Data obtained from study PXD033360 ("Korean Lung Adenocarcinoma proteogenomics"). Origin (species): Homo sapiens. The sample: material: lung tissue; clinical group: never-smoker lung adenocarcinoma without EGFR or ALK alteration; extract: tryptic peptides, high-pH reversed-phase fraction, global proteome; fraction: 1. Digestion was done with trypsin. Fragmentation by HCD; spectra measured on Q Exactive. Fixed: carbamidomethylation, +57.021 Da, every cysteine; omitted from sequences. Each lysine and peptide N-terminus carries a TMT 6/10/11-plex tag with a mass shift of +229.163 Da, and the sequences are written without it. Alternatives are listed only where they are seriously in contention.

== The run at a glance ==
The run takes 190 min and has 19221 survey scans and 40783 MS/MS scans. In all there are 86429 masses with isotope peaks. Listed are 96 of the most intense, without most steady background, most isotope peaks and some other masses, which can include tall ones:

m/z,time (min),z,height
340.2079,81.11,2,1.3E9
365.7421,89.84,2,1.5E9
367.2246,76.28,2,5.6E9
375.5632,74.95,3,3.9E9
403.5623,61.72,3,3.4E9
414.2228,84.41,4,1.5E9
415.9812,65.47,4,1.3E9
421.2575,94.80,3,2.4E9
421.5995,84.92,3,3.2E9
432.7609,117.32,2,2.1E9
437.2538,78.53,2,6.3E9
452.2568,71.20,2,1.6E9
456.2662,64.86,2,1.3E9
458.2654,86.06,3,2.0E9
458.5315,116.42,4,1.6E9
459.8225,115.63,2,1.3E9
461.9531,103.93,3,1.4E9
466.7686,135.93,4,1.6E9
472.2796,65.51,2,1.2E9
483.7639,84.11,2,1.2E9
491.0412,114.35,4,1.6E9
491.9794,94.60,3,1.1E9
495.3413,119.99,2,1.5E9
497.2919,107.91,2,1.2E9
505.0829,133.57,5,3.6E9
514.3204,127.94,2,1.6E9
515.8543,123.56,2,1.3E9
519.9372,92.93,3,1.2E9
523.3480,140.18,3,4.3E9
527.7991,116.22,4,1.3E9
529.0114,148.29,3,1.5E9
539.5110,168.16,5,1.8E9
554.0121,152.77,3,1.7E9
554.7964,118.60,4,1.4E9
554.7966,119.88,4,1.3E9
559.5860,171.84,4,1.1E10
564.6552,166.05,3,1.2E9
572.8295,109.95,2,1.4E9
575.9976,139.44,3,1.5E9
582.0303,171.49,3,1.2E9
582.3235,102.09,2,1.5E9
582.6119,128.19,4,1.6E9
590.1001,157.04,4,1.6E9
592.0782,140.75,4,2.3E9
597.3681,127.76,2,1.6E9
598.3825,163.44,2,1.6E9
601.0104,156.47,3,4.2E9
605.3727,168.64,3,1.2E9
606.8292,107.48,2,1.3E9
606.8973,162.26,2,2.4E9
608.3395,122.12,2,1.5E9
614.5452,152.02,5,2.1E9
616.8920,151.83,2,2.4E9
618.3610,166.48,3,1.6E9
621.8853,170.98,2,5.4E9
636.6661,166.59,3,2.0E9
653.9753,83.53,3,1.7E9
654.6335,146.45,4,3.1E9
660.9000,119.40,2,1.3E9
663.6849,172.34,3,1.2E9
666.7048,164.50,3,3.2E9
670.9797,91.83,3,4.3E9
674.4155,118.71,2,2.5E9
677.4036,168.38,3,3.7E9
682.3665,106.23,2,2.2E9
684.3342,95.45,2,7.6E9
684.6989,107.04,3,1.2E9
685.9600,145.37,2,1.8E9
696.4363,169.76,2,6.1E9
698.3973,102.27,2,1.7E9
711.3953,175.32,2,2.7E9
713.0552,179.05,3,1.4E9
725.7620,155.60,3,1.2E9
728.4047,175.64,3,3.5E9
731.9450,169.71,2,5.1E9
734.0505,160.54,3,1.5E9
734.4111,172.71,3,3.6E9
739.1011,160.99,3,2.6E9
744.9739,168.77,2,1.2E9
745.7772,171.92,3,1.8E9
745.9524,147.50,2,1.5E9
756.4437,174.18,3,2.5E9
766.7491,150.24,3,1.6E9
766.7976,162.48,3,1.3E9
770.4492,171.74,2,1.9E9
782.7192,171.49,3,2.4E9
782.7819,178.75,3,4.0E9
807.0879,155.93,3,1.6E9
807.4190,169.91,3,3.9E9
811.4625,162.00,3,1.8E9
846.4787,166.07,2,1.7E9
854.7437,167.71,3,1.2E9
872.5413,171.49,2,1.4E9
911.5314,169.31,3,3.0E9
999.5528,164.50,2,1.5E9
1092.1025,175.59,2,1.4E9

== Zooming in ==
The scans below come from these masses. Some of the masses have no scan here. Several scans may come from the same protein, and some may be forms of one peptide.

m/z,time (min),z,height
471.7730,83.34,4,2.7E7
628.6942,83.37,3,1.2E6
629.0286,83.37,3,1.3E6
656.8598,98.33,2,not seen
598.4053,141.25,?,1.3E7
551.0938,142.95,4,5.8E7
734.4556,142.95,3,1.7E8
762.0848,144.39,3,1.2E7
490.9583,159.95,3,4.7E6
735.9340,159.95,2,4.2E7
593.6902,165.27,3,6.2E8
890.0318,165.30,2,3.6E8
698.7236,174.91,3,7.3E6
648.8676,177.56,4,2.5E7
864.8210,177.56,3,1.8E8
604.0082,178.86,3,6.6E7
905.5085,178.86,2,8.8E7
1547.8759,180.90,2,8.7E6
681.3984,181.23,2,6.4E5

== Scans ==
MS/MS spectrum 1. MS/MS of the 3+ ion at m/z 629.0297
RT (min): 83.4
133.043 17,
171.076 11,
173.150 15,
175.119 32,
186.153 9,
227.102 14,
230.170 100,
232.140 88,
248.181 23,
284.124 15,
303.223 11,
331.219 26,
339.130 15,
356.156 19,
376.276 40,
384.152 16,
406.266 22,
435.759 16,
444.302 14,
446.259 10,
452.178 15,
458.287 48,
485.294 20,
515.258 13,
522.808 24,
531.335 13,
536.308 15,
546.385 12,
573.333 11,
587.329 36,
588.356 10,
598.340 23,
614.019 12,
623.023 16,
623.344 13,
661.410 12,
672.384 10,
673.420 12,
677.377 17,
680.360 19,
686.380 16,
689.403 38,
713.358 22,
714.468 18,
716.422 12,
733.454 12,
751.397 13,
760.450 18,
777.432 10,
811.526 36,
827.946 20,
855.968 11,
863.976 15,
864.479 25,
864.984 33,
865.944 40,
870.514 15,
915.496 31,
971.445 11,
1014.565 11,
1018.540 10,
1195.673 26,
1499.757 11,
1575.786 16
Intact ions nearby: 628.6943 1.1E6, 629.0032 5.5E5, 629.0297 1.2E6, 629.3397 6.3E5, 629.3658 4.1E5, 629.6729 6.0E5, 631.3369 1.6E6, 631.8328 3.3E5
First choice: TLSGTPEVHSNKR picked at isotope +1 (99%)
From: Collagen alpha-3(VI) chain (COL6A3, P12111)
Peak assignments:
175.119,y1+
230.170,tag ion
303.223,a1+
331.219,b1+
435.759,y5++
444.302,b2+
485.294,y6++
531.335,b3+
588.356,b4+
598.340,y8++
623.023,precursor-NH3+++
661.410,a5+
677.377,y10++
689.403,b5+
716.422,y4-NH3+
733.454,y4+
777.432,y12++
870.514,y5+
915.496,b7+
1014.565,b8+
1195.673,y8+

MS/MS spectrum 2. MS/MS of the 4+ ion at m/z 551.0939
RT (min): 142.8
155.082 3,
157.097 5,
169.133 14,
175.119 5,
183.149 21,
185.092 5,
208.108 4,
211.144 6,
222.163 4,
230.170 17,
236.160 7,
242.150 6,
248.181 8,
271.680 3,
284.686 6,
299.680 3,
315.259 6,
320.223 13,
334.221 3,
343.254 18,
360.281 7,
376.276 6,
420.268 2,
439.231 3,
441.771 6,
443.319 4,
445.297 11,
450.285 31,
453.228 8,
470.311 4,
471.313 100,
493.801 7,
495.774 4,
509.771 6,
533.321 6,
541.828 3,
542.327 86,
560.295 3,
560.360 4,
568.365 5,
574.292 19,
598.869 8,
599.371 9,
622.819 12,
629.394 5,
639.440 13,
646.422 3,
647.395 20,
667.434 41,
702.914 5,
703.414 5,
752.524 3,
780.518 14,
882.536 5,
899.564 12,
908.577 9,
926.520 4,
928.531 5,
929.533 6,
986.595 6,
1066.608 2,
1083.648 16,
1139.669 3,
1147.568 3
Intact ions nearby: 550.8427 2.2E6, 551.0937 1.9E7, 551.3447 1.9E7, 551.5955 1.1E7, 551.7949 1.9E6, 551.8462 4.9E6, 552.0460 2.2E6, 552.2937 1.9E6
First choice: LQPVLQPLPSPGVGGKR (99%)
From: Collagen alpha-3(VI) chain (COL6A3, P12111)
Peak assignments:
155.082,internal PG
157.097,internal GV
175.119,y1+
183.149,internal PL-CO
185.092,internal PS
211.144,internal PL
230.170,tag ion
242.150,internal LQ
315.259,a1+
343.254,b1+
441.771,y7-NH3++
443.319,a2+
450.285,y7++
471.313,b2+
493.801,y8++
533.321,y9-H2O++
542.327,y9++
568.365,b3+
598.869,y10++
599.371,y10++ isotope
629.394,y4-NH3+
639.440,a4+
646.422,y4+
647.395,y11++
667.434,b4+
702.914,y12-NH3++
703.414,y12-NH3++ isotope
752.524,a5+
780.518,b5+
882.536,y7-NH3+
899.564,y7+
908.577,b6+
986.595,y8+
1083.648,y9+

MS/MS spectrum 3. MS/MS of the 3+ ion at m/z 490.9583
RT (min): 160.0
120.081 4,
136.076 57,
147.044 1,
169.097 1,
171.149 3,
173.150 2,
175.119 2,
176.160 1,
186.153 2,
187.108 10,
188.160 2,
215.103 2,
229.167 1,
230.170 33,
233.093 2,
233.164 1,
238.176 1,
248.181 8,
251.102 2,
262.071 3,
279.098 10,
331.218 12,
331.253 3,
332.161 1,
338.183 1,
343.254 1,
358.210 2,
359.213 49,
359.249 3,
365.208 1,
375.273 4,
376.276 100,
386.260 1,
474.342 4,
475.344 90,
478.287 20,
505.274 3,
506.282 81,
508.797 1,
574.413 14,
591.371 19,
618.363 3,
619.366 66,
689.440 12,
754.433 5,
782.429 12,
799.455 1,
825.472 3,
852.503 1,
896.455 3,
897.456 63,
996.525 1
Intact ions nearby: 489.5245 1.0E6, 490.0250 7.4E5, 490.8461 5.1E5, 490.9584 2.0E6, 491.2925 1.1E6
First choice: EFLYDVVK (99%)
From: Collagen alpha-3(VI) chain (COL6A3, P12111)
Peak assignments:
120.081,imm. F
136.076,imm. Y
187.108,internal DV-CO
215.103,internal DV
230.170,tag ion
238.176,y2++
251.102,internal YD-CO
279.098,internal YD
331.218,a1+
359.213,b1+
359.249,y1-NH3+
376.276,y1+
475.344,y2+
478.287,a2+
506.282,b2+
574.413,y3+
591.371,a3+
619.366,b3+
689.440,y4+
754.433,a4+
782.429,b4+
852.503,y5+
897.456,b5+
996.525,b6+

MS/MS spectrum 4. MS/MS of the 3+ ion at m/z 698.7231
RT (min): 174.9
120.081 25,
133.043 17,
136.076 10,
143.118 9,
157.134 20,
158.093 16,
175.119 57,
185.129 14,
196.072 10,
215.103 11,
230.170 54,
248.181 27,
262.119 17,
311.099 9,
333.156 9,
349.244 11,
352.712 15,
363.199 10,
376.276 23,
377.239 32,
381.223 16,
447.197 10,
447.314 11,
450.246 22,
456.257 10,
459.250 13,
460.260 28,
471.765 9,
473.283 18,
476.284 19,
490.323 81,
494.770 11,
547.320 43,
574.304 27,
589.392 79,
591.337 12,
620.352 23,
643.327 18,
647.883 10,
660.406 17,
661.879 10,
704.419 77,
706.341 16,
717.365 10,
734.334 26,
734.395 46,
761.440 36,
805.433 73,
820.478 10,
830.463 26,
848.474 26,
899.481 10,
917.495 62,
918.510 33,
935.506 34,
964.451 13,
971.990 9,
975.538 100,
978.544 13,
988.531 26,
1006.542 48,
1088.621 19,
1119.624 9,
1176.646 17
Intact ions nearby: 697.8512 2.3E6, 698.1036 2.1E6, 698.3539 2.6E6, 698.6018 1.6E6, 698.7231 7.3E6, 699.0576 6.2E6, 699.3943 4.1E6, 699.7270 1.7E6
First choice: FLVDGSSALGLANFNAIR (99%)
From: Collagen alpha-3(VI) chain (COL6A3, P12111)
Peak assignments:
120.081,imm. F
157.134,internal AL-CO
158.093,y1-NH3+
175.119,y1+
185.129,internal AL
215.103,internal VD
230.170,tag ion
262.119,internal NF
333.156,internal ANF
349.244,a1+
377.239,b1+
447.197,internal ANFN
456.257,y4-NH3+
473.283,y4+
490.323,b2+
589.392,b3+
620.352,y5+
704.419,b4+
717.365,y6-NH3+
734.395,y6+
761.440,b5+
805.433,y7+
820.478,a6+
830.463,b6-H2O+
848.474,b6+
917.495,b7-H2O+
918.510,y8+
935.506,b7+
975.538,y9+
978.544,a8+
988.531,b8-H2O+
1006.542,b8+
1088.621,y10+
1119.624,b9+
1176.646,b10+

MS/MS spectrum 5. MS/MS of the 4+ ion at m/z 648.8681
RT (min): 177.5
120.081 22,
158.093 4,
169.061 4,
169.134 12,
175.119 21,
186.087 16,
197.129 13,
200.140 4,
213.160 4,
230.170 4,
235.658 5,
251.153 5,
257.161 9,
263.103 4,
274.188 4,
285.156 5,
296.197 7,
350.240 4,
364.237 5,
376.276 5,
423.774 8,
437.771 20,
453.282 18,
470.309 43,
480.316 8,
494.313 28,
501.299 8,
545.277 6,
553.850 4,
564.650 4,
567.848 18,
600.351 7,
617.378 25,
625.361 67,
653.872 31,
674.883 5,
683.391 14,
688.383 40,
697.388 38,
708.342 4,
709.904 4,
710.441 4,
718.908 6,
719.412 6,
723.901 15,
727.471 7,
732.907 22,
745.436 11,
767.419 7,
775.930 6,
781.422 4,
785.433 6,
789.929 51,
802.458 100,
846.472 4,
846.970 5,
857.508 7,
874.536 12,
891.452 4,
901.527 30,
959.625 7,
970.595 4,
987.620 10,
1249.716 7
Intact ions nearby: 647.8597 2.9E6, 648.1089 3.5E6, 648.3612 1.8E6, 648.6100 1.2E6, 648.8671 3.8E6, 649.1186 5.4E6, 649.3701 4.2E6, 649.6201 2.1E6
First choice: RDILFLFDGSANLVGQFPVVR (99%)
From: Collagen alpha-3(VI) chain (COL6A3, P12111)
Peak assignments:
120.081,imm. F
158.093,y1-NH3+
169.134,internal PV-CO
175.119,y1+
186.087,internal AN
197.129,internal PV
213.160,internal LV
230.170,tag ion
235.658,y4++
251.153,b2++
257.161,y2-NH3+
263.103,internal FD
274.188,y2+
285.156,internal VGQ
296.197,internal PVV
364.237,b4++
437.771,b5++
453.282,y4-NH3+
470.309,y4+
494.313,b6++
501.299,b2+
567.848,b7++
600.351,y11++
617.378,y5+
625.361,b8++
653.872,b9++
688.383,b10-H2O++
697.388,b10++
710.441,b4-NH3+
723.901,b11-H2O++
727.471,b4+
732.907,b11++
745.436,y6+
781.422,b12-NH3++
785.433,y7-NH3+
789.929,b12++
802.458,y7+
846.472,b13++
846.970,b13++ isotope
857.508,b5-NH3+
874.536,b5+
901.527,y8+
959.625,a6+
970.595,b6-NH3+
987.620,b6+
1249.716,b8+

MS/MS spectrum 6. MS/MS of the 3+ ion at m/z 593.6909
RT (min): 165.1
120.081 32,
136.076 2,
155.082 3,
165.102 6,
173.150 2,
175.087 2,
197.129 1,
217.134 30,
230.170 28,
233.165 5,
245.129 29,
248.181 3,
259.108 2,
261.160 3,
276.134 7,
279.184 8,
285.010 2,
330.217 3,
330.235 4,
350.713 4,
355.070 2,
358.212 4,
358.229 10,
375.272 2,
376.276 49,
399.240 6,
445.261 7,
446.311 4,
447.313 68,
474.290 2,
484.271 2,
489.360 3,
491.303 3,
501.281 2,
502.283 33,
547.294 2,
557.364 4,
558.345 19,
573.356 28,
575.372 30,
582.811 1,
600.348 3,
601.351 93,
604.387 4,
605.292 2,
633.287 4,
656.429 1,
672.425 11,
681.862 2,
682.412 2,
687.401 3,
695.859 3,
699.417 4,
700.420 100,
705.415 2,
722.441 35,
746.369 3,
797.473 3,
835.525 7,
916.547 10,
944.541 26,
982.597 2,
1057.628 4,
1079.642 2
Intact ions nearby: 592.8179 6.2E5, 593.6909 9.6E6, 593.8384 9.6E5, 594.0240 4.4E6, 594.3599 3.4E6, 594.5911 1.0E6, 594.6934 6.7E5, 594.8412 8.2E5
First choice: QSGVVPFIFQAK (99%)
From: Collagen alpha-3(VI) chain (COL6A3, P12111)
Peak assignments:
120.081,imm. F
197.129,internal VP
217.134,internal PF-CO
230.170,tag ion
233.165,internal FI-CO
245.129,internal PF
261.160,internal FI
276.134,internal FQ
330.235,a1+
358.212,internal PFI
358.229,b1+
376.276,y1+
445.261,b2+
447.313,y2+
474.290,a3+
484.271,b3-H2O+
502.283,b3+
557.364,y3-H2O+
558.345,y3-NH3+
573.356,a4+
575.372,y3+
601.351,b4+
672.425,a5+
682.412,b5-H2O+
700.420,b5+
705.415,y4-NH3+
722.441,y4+
797.473,b6+
835.525,y5+
916.547,a7+
944.541,b7+
982.597,y6+
1057.628,b8+
1079.642,y7+

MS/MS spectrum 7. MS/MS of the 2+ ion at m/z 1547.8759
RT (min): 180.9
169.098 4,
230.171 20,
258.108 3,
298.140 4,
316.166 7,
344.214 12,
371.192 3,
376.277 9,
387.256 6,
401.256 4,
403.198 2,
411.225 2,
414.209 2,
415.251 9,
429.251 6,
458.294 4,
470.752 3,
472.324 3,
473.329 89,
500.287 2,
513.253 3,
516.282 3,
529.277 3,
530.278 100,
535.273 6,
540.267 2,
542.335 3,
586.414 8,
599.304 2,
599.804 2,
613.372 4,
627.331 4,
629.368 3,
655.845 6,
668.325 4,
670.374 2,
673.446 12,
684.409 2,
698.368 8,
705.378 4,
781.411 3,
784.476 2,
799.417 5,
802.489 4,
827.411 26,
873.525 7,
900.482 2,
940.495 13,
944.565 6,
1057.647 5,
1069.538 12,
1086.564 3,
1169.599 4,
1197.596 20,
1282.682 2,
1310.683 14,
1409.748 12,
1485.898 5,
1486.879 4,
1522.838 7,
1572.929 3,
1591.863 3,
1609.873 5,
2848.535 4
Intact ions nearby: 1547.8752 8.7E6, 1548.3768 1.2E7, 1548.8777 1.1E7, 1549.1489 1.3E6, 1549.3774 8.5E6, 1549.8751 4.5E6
First choice: NADPAELEQIVLSPAFILAAESLPK (99%)
From: Collagen alpha-3(VI) chain (COL6A3, P12111)
Peak assignments:
169.098,internal PA
230.171,tag ion
258.108,internal EQ
298.140,internal PAE
316.166,internal PAF
344.214,b1+
371.192,internal LEQ
376.277,y1+
387.256,a2+
403.198,internal SPAF
411.225,internal PAEL
415.251,b2+
429.251,internal PAFI
473.329,y2+
513.253,b3-NH3+
530.278,b3+
540.267,internal PAELE
542.335,internal PAFIL
586.414,y3+
613.372,internal PAFILA
627.331,b4+
668.325,internal PAELEQ
670.374,a5+
673.446,y4+
698.368,b5+
784.476,y5-H2O+
799.417,a6+
802.489,y5+
827.411,b6+
873.525,y6+
940.495,b7+
944.565,y7+
1057.647,y8+
1069.538,b8+
1169.599,a9+
1197.596,b9+
1282.682,a10+
1310.683,b10+
1409.748,b11+
1485.898,y12+
1522.838,b12+
1572.929,y13+
1591.863,b13-H2O+
1609.873,b13+

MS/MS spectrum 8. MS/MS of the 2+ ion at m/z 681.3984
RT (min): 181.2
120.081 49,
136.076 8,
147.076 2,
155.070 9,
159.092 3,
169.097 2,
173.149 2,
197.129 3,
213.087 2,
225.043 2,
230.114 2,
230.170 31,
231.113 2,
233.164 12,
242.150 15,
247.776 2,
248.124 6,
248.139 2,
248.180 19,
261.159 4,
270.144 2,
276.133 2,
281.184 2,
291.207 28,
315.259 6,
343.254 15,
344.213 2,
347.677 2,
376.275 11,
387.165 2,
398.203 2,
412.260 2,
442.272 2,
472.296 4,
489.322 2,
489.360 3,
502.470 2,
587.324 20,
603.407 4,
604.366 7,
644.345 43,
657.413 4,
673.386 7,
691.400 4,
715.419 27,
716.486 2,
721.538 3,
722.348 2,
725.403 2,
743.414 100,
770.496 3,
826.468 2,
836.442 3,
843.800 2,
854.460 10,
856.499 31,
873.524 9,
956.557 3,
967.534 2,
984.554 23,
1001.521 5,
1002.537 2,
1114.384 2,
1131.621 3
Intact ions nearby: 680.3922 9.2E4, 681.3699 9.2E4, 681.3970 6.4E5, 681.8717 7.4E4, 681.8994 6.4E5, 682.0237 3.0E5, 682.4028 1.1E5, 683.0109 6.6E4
First choice: IEDGVLQFLV (99%)
From: Collagen alpha-3(VI) chain (COL6A3, P12111)
Peak assignments:
120.081,imm. F
230.170,tag ion
233.164,internal FL-CO
242.150,internal LQ
248.139,internal QF-CO
261.159,internal FL
276.133,internal QF
315.259,a1+
343.254,b1+
472.296,b2+
587.324,b3+
644.345,b4+
715.419,a5+
725.403,b5-H2O+
743.414,b5+
856.499,b6+
956.557,a7+
967.534,b7-NH3+
984.554,b7+
1001.521,y9-H2O+
1131.621,b8+

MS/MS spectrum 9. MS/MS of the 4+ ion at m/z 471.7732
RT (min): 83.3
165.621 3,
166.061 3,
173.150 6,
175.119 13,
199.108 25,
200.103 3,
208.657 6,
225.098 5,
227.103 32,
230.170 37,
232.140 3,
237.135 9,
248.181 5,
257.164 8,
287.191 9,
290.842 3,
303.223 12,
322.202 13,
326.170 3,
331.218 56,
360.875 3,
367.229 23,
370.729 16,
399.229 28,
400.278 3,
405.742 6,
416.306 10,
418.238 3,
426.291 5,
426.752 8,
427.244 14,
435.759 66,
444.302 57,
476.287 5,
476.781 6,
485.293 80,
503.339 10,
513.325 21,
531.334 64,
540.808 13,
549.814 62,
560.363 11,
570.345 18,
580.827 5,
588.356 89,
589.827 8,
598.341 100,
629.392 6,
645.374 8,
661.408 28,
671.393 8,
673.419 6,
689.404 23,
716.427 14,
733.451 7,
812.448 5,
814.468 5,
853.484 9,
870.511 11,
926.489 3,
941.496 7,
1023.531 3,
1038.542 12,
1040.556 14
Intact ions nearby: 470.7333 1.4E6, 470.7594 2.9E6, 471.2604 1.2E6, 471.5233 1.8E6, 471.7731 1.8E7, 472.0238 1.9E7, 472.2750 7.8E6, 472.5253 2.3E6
First choice: TLSGTPEVHSNKR (99%)
From: Collagen alpha-3(VI) chain (COL6A3, P12111)
Peak assignments:
175.119,y1+
199.108,internal TP
225.098,internal HS
227.103,internal PE
230.170,tag ion
237.135,internal VH
290.842,y5+++
303.223,a1+
326.170,internal PEV
331.218,b1+
367.229,y4++
399.229,y8+++
416.306,a2+
426.291,b2-H2O+
426.752,y5-H2O++
427.244,y5-NH3++
435.759,y5++
444.302,b2+
476.287,y6-H2O++
476.781,y6-NH3++
485.293,y6++
503.339,a3+
513.325,b3-H2O+
531.334,b3+
540.808,y7-H2O++
549.814,y7++
560.363,a4+
570.345,b4-H2O+
588.356,b4+
589.827,y8-NH3++
598.341,y8++
629.392,y3-NH3+
661.408,a5+
671.393,b5-H2O+
689.404,b5+
716.427,y4-NH3+
733.451,y4+
853.484,y5-NH3+
870.511,y5+

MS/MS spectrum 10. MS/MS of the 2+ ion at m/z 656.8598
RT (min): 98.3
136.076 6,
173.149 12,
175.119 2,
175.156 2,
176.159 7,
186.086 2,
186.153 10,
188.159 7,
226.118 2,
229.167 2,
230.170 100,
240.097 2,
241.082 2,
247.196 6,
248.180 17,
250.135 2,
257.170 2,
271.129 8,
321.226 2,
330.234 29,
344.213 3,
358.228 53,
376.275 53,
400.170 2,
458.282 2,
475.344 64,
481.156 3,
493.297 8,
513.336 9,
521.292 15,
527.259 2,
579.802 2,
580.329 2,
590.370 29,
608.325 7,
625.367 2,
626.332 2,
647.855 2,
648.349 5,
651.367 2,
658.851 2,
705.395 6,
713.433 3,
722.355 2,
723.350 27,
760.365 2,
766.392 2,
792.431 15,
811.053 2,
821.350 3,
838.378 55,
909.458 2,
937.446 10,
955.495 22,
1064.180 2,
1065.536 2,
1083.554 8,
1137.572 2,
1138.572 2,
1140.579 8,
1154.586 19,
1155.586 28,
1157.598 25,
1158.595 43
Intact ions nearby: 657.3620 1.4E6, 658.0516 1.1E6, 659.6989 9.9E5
First choice: QYSDDVK (99%)
From: Collagen alpha-3(VI) chain (COL6A3, P12111)
Peak assignments:
136.076,imm. Y
230.170,tag ion
330.234,a1+
358.228,b1+
376.275,y1+
475.344,y2+
481.156,internal YSDD
493.297,a2+
521.292,b2+
580.329,a3+
590.370,y3+
608.325,b3+
647.855,precursor-H2O++
648.349,precursor-NH3++
705.395,y4+
723.350,b4+
792.431,y5+
821.350,b5-NH3+
838.378,b5+
937.446,b6+
955.495,y6+

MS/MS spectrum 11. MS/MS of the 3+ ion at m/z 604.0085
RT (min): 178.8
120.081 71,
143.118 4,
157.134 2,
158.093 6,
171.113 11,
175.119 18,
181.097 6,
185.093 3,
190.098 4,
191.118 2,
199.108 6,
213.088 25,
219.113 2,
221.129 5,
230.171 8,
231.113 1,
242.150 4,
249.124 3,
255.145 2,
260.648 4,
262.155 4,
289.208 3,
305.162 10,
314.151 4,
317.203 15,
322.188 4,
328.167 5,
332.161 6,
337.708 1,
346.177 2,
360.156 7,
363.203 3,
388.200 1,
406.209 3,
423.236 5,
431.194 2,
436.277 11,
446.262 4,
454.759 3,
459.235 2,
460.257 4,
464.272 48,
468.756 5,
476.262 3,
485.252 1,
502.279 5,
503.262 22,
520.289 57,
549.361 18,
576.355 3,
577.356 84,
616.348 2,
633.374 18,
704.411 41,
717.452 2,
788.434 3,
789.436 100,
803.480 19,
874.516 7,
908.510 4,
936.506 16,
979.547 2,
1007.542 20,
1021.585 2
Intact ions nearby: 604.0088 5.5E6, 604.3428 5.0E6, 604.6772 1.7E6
First choice: SFIPDFAVAIPTFR (99%)
From: Collagen alpha-3(VI) chain (COL6A3, P12111)
Peak assignments:
120.081,imm. F
143.118,internal AV-CO
158.093,y1-NH3+
171.113,internal AV
175.119,y1+
181.097,internal PT-H2O
185.093,internal PD-CO
191.118,internal FA-CO
199.108,internal PT
213.088,internal PD
219.113,internal FA
221.129,internal TF-CO
230.171,tag ion
231.113,internal TF-H2O
242.150,internal AVA
249.124,internal TF
260.648,y4++
289.208,a1+
305.162,y2-NH3+
317.203,b1+
322.188,y2+
328.167,internal PTF-H2O
346.177,internal PTF
360.156,internal PDF
406.209,y3-NH3+
423.236,y3+
431.194,internal PDFA
436.277,a2+
446.262,b2-H2O+
464.272,b2+
502.279,y4-H2O+
503.262,y4-NH3+
520.289,y4+
549.361,a3+
577.356,b3+
616.348,y5-NH3+
633.374,y5+
704.411,y6+
789.436,b5+
803.480,y7+
874.516,y8+
908.510,a6+
936.506,b6+
979.547,a7+
1007.542,b7+
1021.585,y9+

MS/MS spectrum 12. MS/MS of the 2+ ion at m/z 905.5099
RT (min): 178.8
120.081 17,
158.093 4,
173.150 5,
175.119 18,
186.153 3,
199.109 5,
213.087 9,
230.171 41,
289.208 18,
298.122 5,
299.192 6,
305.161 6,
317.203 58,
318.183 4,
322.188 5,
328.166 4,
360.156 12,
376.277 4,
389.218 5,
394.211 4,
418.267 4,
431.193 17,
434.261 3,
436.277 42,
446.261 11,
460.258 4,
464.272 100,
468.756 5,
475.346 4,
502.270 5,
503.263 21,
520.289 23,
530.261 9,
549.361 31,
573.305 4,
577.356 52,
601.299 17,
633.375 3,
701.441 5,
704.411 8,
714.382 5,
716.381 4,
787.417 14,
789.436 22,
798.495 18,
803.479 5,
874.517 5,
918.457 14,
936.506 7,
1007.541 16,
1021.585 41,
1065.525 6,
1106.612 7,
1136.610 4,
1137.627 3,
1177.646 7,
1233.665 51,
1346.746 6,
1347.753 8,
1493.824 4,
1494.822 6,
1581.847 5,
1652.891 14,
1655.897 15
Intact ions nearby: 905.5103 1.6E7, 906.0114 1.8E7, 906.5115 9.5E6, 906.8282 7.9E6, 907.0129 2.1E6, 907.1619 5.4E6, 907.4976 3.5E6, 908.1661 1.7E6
Same neutral mass as scan 11, at another charge and at about the same time. Shared peaks include that scan's y1+, y2+, y4+, y5+, y6+, y7+, y8+ and y9+.
First choice: SFIPDFAVAIPTFR (99%)
From: Collagen alpha-3(VI) chain (COL6A3, P12111)
Peak assignments:
120.081,imm. F
158.093,y1-NH3+
175.119,y1+
199.109,internal PT
213.087,internal PD
230.171,tag ion
289.208,a1+
305.161,y2-NH3+
317.203,b1+
318.183,internal FAV
322.188,y2+
360.156,internal PDF
389.218,internal FAVA
431.193,internal PDFA
436.277,a2+
446.261,b2-H2O+
464.272,b2+
503.263,y4-NH3+
520.289,y4+
530.261,internal PDFAV
549.361,a3+
577.356,b3+
601.299,internal PDFAVA
633.375,y5+
704.411,y6+
789.436,b5+
803.479,y7+
874.517,y8+
936.506,b6+
1007.541,b7+
1021.585,y9+
1106.612,b8+
1136.610,y10+
1177.646,b9+
1233.665,y11+
1346.746,y12+
1347.753,y12+ isotope
1493.824,y13+
1494.822,y13+ isotope

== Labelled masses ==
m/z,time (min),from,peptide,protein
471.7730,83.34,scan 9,TLSGTPEVHSNKR,COL6A3
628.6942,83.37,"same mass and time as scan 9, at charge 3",TLSGTPEVHSNKR,COL6A3
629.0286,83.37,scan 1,TLSGTPEVHSNKR picked at isotope +1,COL6A3
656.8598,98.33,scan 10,QYSDDVK,COL6A3
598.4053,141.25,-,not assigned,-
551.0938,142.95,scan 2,LQPVLQPLPSPGVGGKR,COL6A3
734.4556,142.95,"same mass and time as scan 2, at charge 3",LQPVLQPLPSPGVGGKR,COL6A3
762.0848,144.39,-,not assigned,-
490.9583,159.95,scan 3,EFLYDVVK,COL6A3
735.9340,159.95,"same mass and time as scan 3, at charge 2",EFLYDVVK,COL6A3
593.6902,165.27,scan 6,QSGVVPFIFQAK,COL6A3
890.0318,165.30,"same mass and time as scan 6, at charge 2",QSGVVPFIFQAK,COL6A3
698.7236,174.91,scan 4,FLVDGSSALGLANFNAIR,COL6A3
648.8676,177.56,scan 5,RDILFLFDGSANLVGQFPVVR,COL6A3
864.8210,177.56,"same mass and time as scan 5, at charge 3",RDILFLFDGSANLVGQFPVVR,COL6A3
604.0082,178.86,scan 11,SFIPDFAVAIPTFR,COL6A3
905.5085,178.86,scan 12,SFIPDFAVAIPTFR,COL6A3
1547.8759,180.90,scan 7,NADPAELEQIVLSPAFILAAESLPK,COL6A3
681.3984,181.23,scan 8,IEDGVLQFLV,COL6A3

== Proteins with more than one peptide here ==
- Scans 1, 2, 3, 4, 5, 6, 7, 8, 9, 10, 11 and 12: 10 peptides of Collagen alpha-3(VI) chain (COL6A3, P12111). These scans cover residues 60-67, 448-465, 626-638, 836-856, 879-885, 936-945, 965-1001, 1179-1192 and 1216-1232 of its 3177 residues.